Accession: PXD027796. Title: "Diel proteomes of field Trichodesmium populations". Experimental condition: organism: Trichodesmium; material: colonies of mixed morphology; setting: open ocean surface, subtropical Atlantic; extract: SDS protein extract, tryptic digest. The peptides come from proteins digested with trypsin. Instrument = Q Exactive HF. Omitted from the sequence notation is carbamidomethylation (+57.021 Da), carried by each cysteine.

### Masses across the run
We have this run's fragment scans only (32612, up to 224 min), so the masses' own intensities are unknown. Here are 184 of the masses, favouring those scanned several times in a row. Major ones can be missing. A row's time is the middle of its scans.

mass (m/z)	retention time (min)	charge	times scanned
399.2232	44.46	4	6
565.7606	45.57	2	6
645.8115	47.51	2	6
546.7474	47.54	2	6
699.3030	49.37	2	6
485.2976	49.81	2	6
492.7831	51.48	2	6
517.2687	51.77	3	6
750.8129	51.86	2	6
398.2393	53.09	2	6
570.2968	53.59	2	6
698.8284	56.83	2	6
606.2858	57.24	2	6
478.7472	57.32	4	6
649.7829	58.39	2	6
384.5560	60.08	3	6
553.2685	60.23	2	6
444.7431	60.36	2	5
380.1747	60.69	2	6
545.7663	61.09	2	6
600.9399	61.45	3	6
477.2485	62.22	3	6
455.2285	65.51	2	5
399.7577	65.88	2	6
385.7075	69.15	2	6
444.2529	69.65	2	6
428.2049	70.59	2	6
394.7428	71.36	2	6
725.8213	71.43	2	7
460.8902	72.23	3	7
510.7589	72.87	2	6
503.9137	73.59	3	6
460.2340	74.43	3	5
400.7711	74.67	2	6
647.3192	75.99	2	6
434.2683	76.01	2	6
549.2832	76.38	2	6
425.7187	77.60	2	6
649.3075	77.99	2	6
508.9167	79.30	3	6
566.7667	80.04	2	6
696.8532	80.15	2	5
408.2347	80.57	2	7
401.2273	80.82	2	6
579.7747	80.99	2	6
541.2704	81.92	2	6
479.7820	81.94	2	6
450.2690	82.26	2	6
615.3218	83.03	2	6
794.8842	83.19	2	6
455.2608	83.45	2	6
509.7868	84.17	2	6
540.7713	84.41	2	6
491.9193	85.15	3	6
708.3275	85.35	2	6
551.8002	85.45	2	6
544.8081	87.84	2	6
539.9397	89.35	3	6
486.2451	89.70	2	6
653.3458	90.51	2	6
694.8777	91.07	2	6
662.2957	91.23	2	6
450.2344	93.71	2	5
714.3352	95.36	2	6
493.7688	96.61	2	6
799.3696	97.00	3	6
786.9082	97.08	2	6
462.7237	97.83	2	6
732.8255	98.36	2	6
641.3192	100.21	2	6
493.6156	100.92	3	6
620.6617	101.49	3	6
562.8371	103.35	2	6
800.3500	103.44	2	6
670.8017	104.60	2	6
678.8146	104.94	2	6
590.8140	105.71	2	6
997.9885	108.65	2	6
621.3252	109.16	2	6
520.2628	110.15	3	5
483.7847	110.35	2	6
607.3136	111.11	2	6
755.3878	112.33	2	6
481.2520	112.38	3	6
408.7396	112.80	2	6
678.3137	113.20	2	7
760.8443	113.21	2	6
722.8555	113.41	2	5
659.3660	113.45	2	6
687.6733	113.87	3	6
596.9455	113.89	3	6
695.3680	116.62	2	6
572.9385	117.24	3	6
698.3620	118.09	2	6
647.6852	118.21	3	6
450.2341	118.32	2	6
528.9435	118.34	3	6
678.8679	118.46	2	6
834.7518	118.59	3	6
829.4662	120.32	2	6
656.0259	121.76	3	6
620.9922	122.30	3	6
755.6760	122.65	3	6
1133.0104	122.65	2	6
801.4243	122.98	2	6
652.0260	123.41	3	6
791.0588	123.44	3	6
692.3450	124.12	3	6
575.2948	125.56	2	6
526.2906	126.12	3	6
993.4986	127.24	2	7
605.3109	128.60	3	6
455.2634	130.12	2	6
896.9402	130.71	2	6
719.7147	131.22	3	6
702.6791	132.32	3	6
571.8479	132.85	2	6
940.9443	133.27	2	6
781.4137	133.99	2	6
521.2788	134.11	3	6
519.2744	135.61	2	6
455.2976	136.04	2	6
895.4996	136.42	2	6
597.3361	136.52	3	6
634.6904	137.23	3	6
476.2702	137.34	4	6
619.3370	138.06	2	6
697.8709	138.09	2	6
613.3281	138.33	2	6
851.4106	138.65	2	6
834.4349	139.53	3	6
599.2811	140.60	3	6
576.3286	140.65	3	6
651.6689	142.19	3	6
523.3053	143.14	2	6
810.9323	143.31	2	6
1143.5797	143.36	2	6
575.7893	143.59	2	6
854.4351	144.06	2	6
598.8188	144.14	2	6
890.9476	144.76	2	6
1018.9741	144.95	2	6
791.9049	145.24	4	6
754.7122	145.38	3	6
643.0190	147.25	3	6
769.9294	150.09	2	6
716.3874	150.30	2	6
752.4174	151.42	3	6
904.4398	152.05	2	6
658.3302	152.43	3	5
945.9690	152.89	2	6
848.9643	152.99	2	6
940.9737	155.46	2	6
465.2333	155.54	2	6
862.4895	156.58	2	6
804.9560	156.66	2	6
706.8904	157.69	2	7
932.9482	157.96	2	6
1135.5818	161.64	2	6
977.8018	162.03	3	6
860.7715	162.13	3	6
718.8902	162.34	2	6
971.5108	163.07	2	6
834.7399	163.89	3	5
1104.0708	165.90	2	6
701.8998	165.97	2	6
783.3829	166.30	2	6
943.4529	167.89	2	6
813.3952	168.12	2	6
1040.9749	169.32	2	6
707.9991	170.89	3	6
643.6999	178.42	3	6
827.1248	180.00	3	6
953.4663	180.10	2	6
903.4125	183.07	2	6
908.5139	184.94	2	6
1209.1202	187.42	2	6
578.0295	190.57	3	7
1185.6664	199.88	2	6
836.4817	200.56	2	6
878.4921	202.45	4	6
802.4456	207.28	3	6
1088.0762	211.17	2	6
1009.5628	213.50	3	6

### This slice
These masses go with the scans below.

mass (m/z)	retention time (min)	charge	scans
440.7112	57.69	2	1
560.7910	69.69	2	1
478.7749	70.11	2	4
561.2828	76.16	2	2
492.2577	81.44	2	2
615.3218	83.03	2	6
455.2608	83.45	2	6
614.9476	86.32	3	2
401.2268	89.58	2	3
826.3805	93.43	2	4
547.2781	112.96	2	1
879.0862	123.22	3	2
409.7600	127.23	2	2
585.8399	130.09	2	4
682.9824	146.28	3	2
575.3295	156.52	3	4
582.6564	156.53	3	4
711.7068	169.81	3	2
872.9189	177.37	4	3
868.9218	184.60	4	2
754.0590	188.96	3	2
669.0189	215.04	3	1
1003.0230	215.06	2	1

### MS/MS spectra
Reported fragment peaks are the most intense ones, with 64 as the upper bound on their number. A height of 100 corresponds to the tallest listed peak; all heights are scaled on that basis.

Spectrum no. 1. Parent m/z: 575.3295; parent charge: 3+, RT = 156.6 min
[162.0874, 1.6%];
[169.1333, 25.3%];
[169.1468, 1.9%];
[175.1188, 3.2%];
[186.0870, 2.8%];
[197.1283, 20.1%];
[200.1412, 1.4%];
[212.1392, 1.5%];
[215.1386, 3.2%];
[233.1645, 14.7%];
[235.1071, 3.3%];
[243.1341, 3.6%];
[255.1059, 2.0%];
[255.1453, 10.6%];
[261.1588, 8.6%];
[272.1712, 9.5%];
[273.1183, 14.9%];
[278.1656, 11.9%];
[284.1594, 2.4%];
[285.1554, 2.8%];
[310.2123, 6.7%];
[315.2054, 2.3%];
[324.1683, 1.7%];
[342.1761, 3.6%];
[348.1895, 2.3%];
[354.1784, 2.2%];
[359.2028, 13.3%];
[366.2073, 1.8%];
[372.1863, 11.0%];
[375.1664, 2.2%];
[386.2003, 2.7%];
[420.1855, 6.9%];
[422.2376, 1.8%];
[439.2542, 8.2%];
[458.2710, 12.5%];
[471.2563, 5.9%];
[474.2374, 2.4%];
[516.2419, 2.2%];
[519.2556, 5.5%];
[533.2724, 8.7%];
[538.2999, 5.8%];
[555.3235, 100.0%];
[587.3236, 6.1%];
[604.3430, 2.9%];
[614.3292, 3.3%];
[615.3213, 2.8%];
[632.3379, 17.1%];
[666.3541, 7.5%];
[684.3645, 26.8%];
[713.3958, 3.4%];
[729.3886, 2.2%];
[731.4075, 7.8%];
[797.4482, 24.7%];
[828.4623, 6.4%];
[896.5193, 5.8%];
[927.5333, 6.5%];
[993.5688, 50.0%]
Match: LFSGQVVPVIEPVSPR (very high, 99%)
Fragment assignments: 175.1188 -> y1+, 272.1712 -> y2+, 359.2028 -> y3+, 458.2710 -> y4+, 555.3235 -> y5+, 278.1656 -> y5++, 684.3645 -> y6+, 797.4482 -> y7+, 896.5193 -> y8+, 993.5688 -> y9+, 261.1588 -> b2+, 348.1895 -> b3+, 533.2724 -> b5+, 632.3379 -> b6+, 731.4075 -> b7+, 828.4623 -> b8+, 927.5333 -> b9+, 255.1453 -> y2-NH3+, 342.1761 -> y3-NH3+, 538.2999 -> y5-NH3+, 666.3541 -> y6-H2O+, 516.2419 -> b5-NH3+, 614.3292 -> b6-H2O+, 713.3958 -> b7-H2O+, 233.1645 -> a2+, 604.3430 -> a6+, 169.1333 -> VP-CO internal, 186.0870 -> GQ internal, 197.1283 -> VP internal, 215.1386 -> IE-CO internal, 235.1071 -> FS internal, 243.1341 -> IE internal, 255.1059 -> SGQ-H2O internal, 273.1183 -> SGQ internal, 284.1594 -> PVS internal, 285.1554 -> GQV internal, 310.2123 -> PVI internal, 372.1863 -> SGQV internal, 420.1855 -> FSGQ internal, 439.2542 -> PVIE internal

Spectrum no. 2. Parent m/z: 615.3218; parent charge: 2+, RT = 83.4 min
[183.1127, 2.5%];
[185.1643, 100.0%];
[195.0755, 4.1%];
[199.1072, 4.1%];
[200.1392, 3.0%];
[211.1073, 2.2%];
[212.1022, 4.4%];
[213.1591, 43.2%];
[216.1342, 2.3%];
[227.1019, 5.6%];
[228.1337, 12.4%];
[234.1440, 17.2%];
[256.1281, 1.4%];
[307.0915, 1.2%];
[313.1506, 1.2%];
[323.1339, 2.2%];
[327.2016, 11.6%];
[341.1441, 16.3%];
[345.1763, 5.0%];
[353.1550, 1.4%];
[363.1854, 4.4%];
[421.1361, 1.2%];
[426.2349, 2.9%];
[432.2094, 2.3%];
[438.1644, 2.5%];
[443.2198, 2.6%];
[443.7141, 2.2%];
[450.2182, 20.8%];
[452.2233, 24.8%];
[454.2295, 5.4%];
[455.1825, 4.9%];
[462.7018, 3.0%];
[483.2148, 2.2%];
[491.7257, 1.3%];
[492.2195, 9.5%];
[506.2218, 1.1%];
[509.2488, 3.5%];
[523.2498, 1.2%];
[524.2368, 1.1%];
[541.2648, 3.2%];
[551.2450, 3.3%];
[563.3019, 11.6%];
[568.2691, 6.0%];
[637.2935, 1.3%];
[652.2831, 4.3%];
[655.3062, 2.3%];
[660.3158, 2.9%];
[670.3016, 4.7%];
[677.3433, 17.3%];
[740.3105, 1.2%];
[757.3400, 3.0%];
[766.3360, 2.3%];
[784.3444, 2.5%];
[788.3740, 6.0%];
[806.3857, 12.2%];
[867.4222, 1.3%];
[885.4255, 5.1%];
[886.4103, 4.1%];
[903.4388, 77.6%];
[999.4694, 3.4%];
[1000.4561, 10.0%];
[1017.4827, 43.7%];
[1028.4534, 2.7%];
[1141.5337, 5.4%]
Match: VINPENLSESK (very high, 99%)
Fragment assignments: 234.1440 -> y2+, 363.1854 -> y3+, 450.2182 -> y4+, 563.3019 -> y5+, 677.3433 -> y6+, 806.3857 -> y7+, 903.4388 -> y8+, 452.2233 -> y8++, 1017.4827 -> y9+, 509.2488 -> y9++, 213.1591 -> b2+, 327.2016 -> b3+, 216.1342 -> y2-H2O+, 345.1763 -> y3-H2O+, 432.2094 -> y4-H2O+, 660.3158 -> y6-NH3+, 788.3740 -> y7-H2O+, 885.4255 -> y8-H2O+, 886.4103 -> y8-NH3+, 443.2198 -> y8-H2O++, 443.7141 -> y8-NH3++, 999.4694 -> y9-H2O+, 1000.4561 -> y9-NH3+, 185.1643 -> a2+, 199.1072 -> PE-CO internal, 200.1392 -> IN-CO internal, 212.1022 -> NP internal, 227.1019 -> PE internal, 228.1337 -> IN internal, 323.1339 -> NPE-H2O internal, 341.1441 -> NPE internal, 454.2295 -> INPE internal, 670.3016 -> PENLSE internal

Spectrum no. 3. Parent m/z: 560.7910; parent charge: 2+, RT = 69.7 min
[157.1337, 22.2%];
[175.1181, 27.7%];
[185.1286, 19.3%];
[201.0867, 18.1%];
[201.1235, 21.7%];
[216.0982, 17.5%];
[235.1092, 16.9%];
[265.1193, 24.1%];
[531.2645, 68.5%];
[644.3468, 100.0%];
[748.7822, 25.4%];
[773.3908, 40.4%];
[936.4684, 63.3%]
Match: LAYEINNQR (very high, 99%)
Fragment assignments: 175.1181 -> y1+, 531.2645 -> y4+, 644.3468 -> y5+, 773.3908 -> y6+, 185.1286 -> b2+, 157.1337 -> a2+, 235.1092 -> AY internal

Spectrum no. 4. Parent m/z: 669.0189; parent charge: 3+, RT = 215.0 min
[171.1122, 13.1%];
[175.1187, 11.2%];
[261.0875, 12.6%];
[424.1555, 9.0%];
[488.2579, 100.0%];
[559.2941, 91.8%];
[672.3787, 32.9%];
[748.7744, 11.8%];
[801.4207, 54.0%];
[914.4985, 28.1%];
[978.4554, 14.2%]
Match: AVMEYLAAEILELAGNAAR (high, 90%)
Fragment assignments: 175.1187 -> y1+, 488.2579 -> y5+, 559.2941 -> y6+, 672.3787 -> y7+, 801.4207 -> y8+, 914.4985 -> y9+, 171.1122 -> b2+, 978.4554 -> b9+, 261.0875 -> ME internal, 424.1555 -> MEY internal

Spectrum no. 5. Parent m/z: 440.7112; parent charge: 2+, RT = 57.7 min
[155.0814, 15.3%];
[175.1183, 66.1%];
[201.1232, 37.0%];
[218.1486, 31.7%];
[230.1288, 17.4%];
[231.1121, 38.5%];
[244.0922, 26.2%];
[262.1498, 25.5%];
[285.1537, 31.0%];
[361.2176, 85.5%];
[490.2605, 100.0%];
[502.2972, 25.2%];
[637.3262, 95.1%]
Match: GGEFEVSR (very high, 99%)
Fragment assignments: 175.1183 -> y1+, 262.1498 -> y2+, 361.2176 -> y3+, 490.2605 -> y4+, 637.3262 -> y5+, 244.0922 -> b3+

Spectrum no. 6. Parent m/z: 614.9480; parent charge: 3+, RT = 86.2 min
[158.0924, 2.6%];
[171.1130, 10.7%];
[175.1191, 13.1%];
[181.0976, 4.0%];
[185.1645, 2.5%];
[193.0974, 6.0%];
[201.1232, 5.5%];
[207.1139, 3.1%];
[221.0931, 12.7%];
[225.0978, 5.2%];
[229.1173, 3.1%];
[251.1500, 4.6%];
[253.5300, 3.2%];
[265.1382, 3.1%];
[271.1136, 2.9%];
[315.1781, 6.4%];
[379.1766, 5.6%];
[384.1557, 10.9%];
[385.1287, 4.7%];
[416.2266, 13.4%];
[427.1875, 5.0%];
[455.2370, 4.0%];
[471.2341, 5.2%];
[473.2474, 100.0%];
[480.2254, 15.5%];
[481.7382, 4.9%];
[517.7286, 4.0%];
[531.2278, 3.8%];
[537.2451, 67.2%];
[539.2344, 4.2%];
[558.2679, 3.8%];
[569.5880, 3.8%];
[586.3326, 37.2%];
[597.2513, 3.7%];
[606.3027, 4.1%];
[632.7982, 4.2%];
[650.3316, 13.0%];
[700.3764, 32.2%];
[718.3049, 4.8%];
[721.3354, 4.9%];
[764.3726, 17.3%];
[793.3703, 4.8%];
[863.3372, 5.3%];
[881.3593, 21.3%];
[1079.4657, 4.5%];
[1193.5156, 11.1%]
Match: YGYLHSCPTNLGTGM[Oxidation]R (very high, 99%)
Fragment assignments: 175.1191 -> y1+, 379.1766 -> y3+, 480.2254 -> y4+, 537.2451 -> y5+, 650.3316 -> y6+, 764.3726 -> y7+, 481.7382 -> y9++, 221.0931 -> b2+, 384.1557 -> b3+, 721.3354 -> b6+, 881.3593 -> b7+, 1079.4657 -> b9+, 1193.5156 -> b10+, 597.2513 -> b10++, 158.0924 -> y1-NH3+, 315.1781 -> y3-CH4SO+, 416.2266 -> y4-CH4SO+, 473.2474 -> y5-CH4SO+, 586.3326 -> y6-CH4SO+, 700.3764 -> y7-CH4SO+, 531.2278 -> b9-H2O++, 193.0974 -> a2+, 171.1130 -> LG internal, 225.0978 -> HS internal, 251.1500 -> LH internal, 385.1287 -> HSC internal, 471.2341 -> GYLH internal

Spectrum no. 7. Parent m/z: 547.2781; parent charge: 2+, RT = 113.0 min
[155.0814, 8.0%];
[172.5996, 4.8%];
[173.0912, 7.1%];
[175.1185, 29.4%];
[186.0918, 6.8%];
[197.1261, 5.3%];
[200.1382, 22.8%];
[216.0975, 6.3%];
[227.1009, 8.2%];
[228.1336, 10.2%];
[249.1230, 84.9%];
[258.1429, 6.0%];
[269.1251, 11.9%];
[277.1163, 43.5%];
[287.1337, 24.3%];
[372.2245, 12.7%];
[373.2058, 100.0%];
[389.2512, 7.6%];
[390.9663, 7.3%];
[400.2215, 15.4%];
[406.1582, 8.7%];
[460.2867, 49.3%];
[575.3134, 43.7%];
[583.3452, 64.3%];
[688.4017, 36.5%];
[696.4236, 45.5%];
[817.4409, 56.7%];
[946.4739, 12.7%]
Match: not identified

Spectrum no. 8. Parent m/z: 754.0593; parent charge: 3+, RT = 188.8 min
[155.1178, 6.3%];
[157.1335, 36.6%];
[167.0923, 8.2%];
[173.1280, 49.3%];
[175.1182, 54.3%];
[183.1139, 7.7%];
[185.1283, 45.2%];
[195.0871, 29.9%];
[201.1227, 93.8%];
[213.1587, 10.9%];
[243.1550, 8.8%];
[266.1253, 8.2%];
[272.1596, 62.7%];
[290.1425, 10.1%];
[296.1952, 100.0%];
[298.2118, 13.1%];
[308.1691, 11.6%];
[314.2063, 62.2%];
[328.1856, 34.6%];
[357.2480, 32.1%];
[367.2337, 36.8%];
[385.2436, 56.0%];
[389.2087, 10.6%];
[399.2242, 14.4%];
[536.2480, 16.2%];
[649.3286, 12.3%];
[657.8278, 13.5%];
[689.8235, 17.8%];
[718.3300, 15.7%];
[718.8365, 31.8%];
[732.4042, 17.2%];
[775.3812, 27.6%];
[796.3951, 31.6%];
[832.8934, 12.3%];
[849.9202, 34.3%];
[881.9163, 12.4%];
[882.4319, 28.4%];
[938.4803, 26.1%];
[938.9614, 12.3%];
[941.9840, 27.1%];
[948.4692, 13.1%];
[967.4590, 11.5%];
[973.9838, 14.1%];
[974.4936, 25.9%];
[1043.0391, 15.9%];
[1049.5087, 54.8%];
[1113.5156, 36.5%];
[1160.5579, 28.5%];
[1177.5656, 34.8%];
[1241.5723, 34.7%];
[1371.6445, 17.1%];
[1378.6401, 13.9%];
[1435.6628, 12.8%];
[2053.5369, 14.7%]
Match: LSLAIVDIGHQTTDFLM[Oxidation]VDR (very high, 99%)
Fragment assignments: 175.1182 -> y1+, 290.1425 -> y2+, 389.2087 -> y3+, 536.2480 -> y4+, 649.3286 -> y5+, 796.3951 -> y6+, 1113.5156 -> y9+, 1241.5723 -> y10+, 1378.6401 -> y11+, 689.8235 -> y11++, 1435.6628 -> y12+, 718.3300 -> y12++, 881.9163 -> y15++, 938.4803 -> y16++, 973.9838 -> y17++, 201.1227 -> b2+, 314.2063 -> b3+, 385.2436 -> b4+, 732.4042 -> y6-CH4SO+, 948.4692 -> y8-CH4SO+, 657.8278 -> y11-CH4SO++, 849.9202 -> y15-CH4SO++, 941.9840 -> y17-CH4SO++, 183.1139 -> b2-H2O+, 296.1952 -> b3-H2O+, 367.2337 -> b4-H2O+, 173.1280 -> a2+, 357.2480 -> a4+, 157.1335 -> LA-CO internal, 167.0923 -> GH-CO internal, 185.1283 -> LA internal, 195.0871 -> GH internal, 213.1587 -> IV internal, 266.1253 -> HQ internal, 272.1596 -> SLA internal, 298.2118 -> LAI internal, 308.1691 -> IGH internal, 328.1856 -> IVD internal, 399.2242 -> AIVD internal, 974.4936 -> y17++ 13C

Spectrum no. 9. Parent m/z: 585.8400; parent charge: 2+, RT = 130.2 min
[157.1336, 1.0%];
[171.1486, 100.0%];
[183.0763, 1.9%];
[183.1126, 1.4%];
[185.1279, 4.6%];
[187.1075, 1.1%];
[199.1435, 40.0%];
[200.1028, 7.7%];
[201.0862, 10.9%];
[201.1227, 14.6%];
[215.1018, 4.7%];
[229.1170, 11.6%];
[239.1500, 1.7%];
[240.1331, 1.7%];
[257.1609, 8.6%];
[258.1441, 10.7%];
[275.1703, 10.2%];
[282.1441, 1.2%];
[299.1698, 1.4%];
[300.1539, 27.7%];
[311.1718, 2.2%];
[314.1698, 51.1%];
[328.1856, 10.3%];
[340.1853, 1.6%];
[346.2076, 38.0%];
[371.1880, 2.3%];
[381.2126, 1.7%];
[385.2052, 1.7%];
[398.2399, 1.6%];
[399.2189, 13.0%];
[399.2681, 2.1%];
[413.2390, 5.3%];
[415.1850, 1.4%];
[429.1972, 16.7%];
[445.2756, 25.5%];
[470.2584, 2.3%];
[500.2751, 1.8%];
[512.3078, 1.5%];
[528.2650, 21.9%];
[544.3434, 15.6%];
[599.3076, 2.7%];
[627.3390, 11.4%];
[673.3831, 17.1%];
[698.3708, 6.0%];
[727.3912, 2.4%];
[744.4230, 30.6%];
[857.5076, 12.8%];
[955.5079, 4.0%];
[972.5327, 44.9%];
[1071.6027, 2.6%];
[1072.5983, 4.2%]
Match: VVDLAEVVAQK (very high, 99%)
Fragment assignments: 275.1703 -> y2+, 346.2076 -> y3+, 445.2756 -> y4+, 544.3434 -> y5+, 673.3831 -> y6+, 744.4230 -> y7+, 857.5076 -> y8+, 972.5327 -> y9+, 1071.6027 -> y10+, 199.1435 -> b2+, 314.1698 -> b3+, 627.3390 -> b6+, 257.1609 -> y2-H2O+, 258.1441 -> y2-NH3+, 727.3912 -> y7-NH3+, 955.5079 -> y9-NH3+, 171.1486 -> a2+, 157.1336 -> LA-CO internal, 183.0763 -> AE-H2O internal, 185.1279 -> LA internal, 187.1075 -> VD-CO internal, 200.1028 -> AQ internal, 201.0862 -> AE internal, 201.1227 -> DL-CO internal, 215.1018 -> VD internal, 229.1170 -> DL internal, 299.1698 -> VAQ internal, 300.1539 -> DLA internal, 328.1856 -> VDL internal, 398.2399 -> VVAQ internal, 413.2390 -> LAEV internal, 429.1972 -> DLAE internal

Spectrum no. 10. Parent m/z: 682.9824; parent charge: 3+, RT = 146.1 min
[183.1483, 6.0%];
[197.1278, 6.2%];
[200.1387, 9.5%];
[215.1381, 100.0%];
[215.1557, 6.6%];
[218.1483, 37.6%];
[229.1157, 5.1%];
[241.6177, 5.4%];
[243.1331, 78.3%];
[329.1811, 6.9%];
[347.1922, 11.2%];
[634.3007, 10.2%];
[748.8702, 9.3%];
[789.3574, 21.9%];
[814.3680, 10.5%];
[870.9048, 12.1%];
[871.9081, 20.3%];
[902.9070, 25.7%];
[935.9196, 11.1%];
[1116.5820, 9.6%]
Match: unidentified

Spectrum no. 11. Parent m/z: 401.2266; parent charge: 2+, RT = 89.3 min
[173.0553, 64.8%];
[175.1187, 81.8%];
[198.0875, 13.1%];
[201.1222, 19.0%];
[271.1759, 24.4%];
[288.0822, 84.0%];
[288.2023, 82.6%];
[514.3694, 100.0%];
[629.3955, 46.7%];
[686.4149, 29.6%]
Match: DGDIILR (very high, 99%)
Fragment assignments: 175.1187 -> y1+, 288.2023 -> y2+, 514.3694 -> y4+, 629.3955 -> y5+, 686.4149 -> y6+, 173.0553 -> b2+, 288.0822 -> b3+, 271.1759 -> y2-NH3+

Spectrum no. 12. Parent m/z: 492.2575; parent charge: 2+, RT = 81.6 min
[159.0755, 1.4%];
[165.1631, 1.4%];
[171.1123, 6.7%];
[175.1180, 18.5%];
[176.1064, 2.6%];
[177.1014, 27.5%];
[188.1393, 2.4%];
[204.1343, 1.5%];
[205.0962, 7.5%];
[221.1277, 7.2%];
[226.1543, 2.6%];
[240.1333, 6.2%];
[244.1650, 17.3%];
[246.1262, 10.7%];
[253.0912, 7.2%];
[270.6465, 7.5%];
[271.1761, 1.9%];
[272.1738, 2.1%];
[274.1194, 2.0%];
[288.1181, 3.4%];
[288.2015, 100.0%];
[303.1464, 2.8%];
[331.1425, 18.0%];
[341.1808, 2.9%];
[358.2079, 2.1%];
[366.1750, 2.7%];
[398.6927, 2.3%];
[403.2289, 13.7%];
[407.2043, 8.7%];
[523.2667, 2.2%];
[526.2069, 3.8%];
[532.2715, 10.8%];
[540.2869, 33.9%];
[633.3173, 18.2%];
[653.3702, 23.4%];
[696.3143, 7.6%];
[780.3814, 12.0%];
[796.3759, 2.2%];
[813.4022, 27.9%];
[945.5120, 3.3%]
Match: CGLLHN[Deamidated]LR (very high, 99%)
Fragment assignments: 175.1180 -> y1+, 288.2015 -> y2+, 403.2289 -> y3+, 540.2869 -> y4+, 270.6465 -> y4++, 653.3702 -> y5+, 331.1425 -> b3+, 696.3143 -> b6+, 271.1761 -> y2-NH3+, 303.1464 -> a3+, 171.1123 -> GL internal, 253.0912 -> HN[Deamidated] internal, 366.1750 -> LHN[Deamidated] internal

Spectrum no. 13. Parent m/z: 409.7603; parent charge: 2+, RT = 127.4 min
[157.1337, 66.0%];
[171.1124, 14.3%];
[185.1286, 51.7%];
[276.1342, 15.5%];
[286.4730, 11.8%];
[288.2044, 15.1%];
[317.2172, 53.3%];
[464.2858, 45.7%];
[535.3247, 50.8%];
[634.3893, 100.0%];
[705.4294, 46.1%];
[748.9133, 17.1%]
Match: LAVAFGLK (very high, 99%)
Fragment assignments: 317.2172 -> y3+, 464.2858 -> y4+, 535.3247 -> y5+, 634.3893 -> y6+, 705.4294 -> y7+, 185.1286 -> b2+, 157.1337 -> a2+, 171.1124 -> AV internal, 276.1342 -> AFG internal

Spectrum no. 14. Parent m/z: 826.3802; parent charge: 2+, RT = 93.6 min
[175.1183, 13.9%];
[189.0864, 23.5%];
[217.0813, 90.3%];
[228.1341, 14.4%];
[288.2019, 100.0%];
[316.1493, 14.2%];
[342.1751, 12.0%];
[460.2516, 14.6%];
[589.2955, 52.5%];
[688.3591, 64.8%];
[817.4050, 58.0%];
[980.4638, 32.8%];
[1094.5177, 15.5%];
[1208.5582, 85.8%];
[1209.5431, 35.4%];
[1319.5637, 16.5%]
Match: SEVQNNYEVEGDLR (very high, 99%)
Fragment assignments: 175.1183 -> y1+, 288.2019 -> y2+, 460.2516 -> y4+, 589.2955 -> y5+, 688.3591 -> y6+, 817.4050 -> y7+, 980.4638 -> y8+, 1094.5177 -> y9+, 1208.5582 -> y10+, 217.0813 -> b2+, 316.1493 -> b3+, 189.0864 -> a2+, 228.1341 -> VQ internal, 342.1751 -> VQN internal

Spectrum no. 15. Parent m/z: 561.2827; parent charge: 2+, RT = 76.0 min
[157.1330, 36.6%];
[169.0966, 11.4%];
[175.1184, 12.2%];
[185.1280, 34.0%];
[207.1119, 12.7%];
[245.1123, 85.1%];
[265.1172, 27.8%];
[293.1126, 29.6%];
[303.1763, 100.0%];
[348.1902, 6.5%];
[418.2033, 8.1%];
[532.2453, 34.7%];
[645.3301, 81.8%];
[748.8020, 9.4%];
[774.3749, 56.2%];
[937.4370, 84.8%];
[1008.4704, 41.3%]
Compared with scan 3, this peptide measures about 0.98 Da heavier. The peaks in common include that scan's b2+ and y1+. Moved by the same mass: that scan's y4+ to 532.2453, y5+ to 645.3301, y6+ to 774.3749.
Match: LAYEINN[Deamidated]QR (high, 95%)
Fragment assignments: 175.1184 -> y1+, 303.1763 -> y2+, 418.2033 -> y3+, 532.2453 -> y4+, 645.3301 -> y5+, 774.3749 -> y6+, 937.4370 -> y7+, 1008.4704 -> y8+, 185.1280 -> b2+, 348.1902 -> b3+, 157.1330 -> a2+, 265.1172 -> YE-CO internal, 293.1126 -> YE internal

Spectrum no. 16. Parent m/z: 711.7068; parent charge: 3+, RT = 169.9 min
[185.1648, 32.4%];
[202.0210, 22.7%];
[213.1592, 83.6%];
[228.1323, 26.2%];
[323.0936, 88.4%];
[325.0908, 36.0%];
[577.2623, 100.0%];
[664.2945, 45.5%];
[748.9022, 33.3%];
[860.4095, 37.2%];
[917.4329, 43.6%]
Match: VLTPGGFFVVQAGPVSPGEM[Oxidation]K (high, 90%)
Fragment assignments: 577.2623 -> y5+, 664.2945 -> y6+, 860.4095 -> y8+, 917.4329 -> y9+, 213.1592 -> b2+, 185.1648 -> a2+, 228.1323 -> VQ internal

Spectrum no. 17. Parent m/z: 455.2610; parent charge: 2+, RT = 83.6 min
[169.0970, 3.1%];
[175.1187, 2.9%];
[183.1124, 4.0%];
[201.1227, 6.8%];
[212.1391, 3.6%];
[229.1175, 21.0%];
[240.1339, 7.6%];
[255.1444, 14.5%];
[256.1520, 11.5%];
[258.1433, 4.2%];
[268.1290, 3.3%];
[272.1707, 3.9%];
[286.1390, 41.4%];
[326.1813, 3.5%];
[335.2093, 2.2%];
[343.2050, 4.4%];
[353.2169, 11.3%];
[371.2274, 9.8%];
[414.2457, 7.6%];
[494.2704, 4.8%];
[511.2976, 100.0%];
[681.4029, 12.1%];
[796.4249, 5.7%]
Match: LDGIPAAPR (very high, 99%)
Fragment assignments: 175.1187 -> y1+, 272.1707 -> y2+, 343.2050 -> y3+, 414.2457 -> y4+, 511.2976 -> y5+, 256.1520 -> y5++, 681.4029 -> y7+, 796.4249 -> y8+, 229.1175 -> b2+, 286.1390 -> b3+, 255.1444 -> y2-NH3+, 326.1813 -> y3-NH3+, 494.2704 -> y5-NH3+, 268.1290 -> b3-H2O+, 201.1227 -> a2+, 258.1433 -> a3+, 169.0970 -> PA internal, 240.1339 -> PAA internal, 353.2169 -> IPAA internal

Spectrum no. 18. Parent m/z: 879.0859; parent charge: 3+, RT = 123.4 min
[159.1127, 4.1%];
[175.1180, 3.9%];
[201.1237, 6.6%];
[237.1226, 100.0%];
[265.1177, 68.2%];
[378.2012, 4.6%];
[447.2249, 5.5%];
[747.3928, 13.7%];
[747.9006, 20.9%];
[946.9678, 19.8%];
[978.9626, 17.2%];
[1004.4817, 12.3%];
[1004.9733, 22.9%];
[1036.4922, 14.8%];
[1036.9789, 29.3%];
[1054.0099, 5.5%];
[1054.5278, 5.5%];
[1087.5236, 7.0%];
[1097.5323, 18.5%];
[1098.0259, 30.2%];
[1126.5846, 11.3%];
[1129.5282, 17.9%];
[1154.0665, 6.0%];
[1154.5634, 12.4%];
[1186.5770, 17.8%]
Match: TYISVDGGM[Oxidation]SDNPRPITYQSVYR (low, 40%)
Fragment assignments: 175.1180 -> y1+, 1126.5846 -> y9+, 747.3928 -> y12++, 978.9626 -> y17++, 1129.5282 -> y20++, 265.1177 -> b2+, 378.2012 -> b3+, 946.9678 -> y17-CH4SO++, 1097.5323 -> y20-CH4SO++, 447.2249 -> b4-H2O+, 237.1226 -> a2+, 201.1237 -> IS internal, 747.9006 -> y12++ 13C, 1098.0259 -> y20-CH4SO++ 13C

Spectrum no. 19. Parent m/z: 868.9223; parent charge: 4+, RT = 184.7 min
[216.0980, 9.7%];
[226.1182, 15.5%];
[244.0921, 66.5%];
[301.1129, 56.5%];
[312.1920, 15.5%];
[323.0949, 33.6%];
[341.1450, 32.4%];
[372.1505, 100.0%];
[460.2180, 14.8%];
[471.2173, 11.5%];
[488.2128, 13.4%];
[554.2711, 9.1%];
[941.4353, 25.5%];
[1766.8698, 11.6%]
Match: NEGAVPQDFPVPFAHTPSFVGSHITGYDNMLK (low, 60%)
Fragment assignments: 941.4353 -> y8+, 244.0921 -> b2+, 301.1129 -> b3+, 372.1505 -> b4+, 471.2173 -> b5+, 216.0980 -> a2+, 226.1182 -> PQ internal, 341.1450 -> PQD internal, 488.2128 -> PQDF internal, 554.2711 -> PFAHT internal

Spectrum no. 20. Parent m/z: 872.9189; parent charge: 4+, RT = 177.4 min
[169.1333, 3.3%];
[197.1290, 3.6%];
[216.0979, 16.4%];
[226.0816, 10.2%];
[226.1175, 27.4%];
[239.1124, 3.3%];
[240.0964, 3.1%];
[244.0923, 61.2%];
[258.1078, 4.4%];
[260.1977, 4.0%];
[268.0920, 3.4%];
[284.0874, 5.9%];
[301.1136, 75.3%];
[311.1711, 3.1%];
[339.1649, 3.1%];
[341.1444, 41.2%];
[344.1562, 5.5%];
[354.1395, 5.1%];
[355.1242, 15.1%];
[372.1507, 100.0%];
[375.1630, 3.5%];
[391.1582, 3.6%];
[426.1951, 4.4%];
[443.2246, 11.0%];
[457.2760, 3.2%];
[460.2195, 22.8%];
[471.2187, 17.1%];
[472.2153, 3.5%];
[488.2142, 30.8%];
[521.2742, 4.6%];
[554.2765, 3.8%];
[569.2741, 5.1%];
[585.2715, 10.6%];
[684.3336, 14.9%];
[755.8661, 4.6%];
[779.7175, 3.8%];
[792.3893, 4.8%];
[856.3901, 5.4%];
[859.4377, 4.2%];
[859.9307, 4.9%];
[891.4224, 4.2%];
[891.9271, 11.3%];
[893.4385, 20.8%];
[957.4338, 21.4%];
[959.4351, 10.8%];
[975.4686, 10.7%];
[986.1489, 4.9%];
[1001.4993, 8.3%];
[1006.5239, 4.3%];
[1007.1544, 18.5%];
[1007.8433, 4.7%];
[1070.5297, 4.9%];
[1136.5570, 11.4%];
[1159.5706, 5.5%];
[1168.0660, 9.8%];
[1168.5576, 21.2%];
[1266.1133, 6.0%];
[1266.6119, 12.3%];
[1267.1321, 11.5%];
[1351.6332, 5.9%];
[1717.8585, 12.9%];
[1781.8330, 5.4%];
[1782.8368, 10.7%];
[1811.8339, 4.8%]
Match: NEGAVPQDFPVPFAHTPSFVGSHITGYDNM[Oxidation]LK (high, 90%)
Fragment assignments: 260.1977 -> y2+, 521.2742 -> y4+, 856.3901 -> y7+, 957.4338 -> y8+, 1070.5297 -> y9+, 1351.6332 -> y12+, 1781.8330 -> y16+, 891.4224 -> y16++, 1168.0660 -> y21++, 1266.1133 -> y23++, 893.4385 -> y24+++, 244.0923 -> b2+, 301.1136 -> b3+, 372.1507 -> b4+, 471.2187 -> b5+, 1266.6119 -> b24++, 457.2760 -> y4-CH4SO+, 792.3893 -> y7-CH4SO+, 1006.5239 -> y9-CH4SO+, 1717.8585 -> y16-CH4SO+, 1159.5706 -> y21-NH3++, 226.0816 -> b2-H2O+, 284.0874 -> b3-NH3+, 354.1395 -> b4-H2O+, 355.1242 -> b4-NH3+, 1136.5570 -> b11-H2O+, 216.0979 -> a2+, 344.1562 -> a4+, 443.2246 -> a5+, 169.1333 -> VP-CO internal, 197.1290 -> VP internal, 226.1175 -> PQ internal, 239.1124 -> HT internal, 240.0964 -> EGA-H2O internal, 258.1078 -> EGA internal, 341.1444 -> PQD internal, 391.1582 -> QDF internal, 488.2142 -> PQDF internal, 684.3336 -> PQDFPV internal, 1168.5576 -> y21++ 13C, 1782.8368 -> y16+ 13C

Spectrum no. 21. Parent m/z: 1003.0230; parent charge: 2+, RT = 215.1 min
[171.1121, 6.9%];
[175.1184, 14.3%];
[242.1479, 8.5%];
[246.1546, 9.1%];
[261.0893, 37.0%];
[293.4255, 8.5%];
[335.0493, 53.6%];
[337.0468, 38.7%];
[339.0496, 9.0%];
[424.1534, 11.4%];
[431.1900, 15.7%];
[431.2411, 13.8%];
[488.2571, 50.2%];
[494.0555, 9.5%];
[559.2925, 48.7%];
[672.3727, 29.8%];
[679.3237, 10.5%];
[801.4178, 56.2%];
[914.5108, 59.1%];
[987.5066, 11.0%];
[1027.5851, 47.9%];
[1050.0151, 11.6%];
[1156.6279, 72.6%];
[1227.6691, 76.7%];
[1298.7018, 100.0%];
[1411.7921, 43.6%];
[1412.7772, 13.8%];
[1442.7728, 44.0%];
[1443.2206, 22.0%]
The same neutral mass as scan 4, in a different charge state and at about the same time. Shared peaks include scan 4's b2+, y1+, y5+, y6+, y7+, y8+ and y9+.
Match: AVMEYLAAEILELAGNAAR (very high, 99%)
Fragment assignments: 175.1184 -> y1+, 246.1546 -> y2+, 431.2411 -> y4+, 488.2571 -> y5+, 559.2925 -> y6+, 672.3727 -> y7+, 801.4178 -> y8+, 914.5108 -> y9+, 1027.5851 -> y10+, 1156.6279 -> y11+, 1227.6691 -> y12+, 1298.7018 -> y13+, 1411.7921 -> y14+, 171.1121 -> b2+, 431.1900 -> b4+, 242.1479 -> LAG internal, 261.0893 -> ME internal, 424.1534 -> MEY internal

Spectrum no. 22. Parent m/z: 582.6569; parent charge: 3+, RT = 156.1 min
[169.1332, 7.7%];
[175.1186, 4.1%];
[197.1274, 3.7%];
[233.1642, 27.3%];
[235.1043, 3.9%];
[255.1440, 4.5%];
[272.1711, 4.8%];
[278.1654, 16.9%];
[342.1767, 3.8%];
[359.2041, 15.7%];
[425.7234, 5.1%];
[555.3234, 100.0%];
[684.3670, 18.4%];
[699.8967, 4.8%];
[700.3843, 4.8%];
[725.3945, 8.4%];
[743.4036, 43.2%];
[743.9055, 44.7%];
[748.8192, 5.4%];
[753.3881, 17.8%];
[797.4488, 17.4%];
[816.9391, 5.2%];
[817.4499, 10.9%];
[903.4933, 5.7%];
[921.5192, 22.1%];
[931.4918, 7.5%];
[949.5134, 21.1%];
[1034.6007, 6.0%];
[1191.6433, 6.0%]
Match: none found

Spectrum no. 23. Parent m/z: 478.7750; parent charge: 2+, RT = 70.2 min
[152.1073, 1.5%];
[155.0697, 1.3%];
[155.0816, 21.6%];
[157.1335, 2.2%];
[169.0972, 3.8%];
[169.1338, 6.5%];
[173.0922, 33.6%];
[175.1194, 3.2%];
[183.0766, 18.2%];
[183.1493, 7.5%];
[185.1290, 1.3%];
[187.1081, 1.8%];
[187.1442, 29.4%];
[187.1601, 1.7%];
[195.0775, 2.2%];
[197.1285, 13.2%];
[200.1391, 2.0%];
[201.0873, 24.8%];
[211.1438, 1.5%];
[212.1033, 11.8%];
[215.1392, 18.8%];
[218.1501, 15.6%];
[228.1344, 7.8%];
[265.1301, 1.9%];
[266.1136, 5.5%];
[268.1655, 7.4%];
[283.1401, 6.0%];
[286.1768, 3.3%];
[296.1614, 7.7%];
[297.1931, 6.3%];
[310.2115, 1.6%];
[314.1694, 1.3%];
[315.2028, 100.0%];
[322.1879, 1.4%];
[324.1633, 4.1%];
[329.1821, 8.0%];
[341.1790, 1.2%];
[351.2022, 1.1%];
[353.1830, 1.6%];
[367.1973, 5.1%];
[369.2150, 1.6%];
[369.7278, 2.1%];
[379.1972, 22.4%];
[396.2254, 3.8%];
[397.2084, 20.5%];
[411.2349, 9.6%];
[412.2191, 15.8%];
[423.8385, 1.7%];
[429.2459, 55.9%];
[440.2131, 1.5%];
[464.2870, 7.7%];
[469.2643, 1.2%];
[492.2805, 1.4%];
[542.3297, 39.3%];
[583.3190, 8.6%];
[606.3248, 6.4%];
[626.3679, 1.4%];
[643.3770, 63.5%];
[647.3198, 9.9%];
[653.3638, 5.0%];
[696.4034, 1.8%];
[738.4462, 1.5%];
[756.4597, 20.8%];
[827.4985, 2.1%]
Match: EALTINPAK (very high, 99%)
Fragment assignments: 218.1501 -> y2+, 315.2028 -> y3+, 429.2459 -> y4+, 542.3297 -> y5+, 643.3770 -> y6+, 756.4597 -> y7+, 827.4985 -> y8+, 201.0873 -> b2+, 314.1694 -> b3+, 200.1391 -> y2-H2O+, 297.1931 -> y3-H2O+, 411.2349 -> y4-H2O+, 412.2191 -> y4-NH3+, 738.4462 -> y7-H2O+, 369.7278 -> y7-H2O++, 183.0766 -> b2-H2O+, 296.1614 -> b3-H2O+, 397.2084 -> b4-H2O+, 173.0922 -> a2+, 286.1768 -> a3+, 157.1335 -> AL-CO internal, 169.0972 -> PA internal, 185.1290 -> AL internal, 187.1442 -> LT-CO internal, 197.1285 -> LT-H2O internal, 212.1033 -> NP internal, 215.1392 -> LT internal, 228.1344 -> IN internal, 283.1401 -> NPA internal, 329.1821 -> TIN internal, 396.2254 -> INPA internal

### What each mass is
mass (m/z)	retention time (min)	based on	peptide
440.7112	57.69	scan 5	GGEFEVSR
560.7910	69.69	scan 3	LAYEINNQR
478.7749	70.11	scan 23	EALTINPAK
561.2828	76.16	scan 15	LAYEINN[Deamidated]QR
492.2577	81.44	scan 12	CGLLHN[Deamidated]LR
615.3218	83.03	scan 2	VINPENLSESK
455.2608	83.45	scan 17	LDGIPAAPR
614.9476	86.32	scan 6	YGYLHSCPTNLGTGM[Oxidation]R
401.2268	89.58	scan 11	DGDIILR
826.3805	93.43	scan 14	SEVQNNYEVEGDLR
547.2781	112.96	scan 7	unknown
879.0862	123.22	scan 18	TYISVDGGM[Oxidation]SDNPRPITYQSVYR (only a guess)
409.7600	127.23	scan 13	LAVAFGLK
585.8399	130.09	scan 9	VVDLAEVVAQK
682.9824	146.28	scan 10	unknown
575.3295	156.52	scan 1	LFSGQVVPVIEPVSPR
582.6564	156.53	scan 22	unknown
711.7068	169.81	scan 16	VLTPGGFFVVQAGPVSPGEM[Oxidation]K
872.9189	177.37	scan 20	NEGAVPQDFPVPFAHTPSFVGSHITGYDNM[Oxidation]LK
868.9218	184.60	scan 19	NEGAVPQDFPVPFAHTPSFVGSHITGYDNMLK (uncertain)
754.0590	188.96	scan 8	LSLAIVDIGHQTTDFLM[Oxidation]VDR
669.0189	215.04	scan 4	AVMEYLAAEILELAGNAAR
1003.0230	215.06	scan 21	AVMEYLAAEILELAGNAAR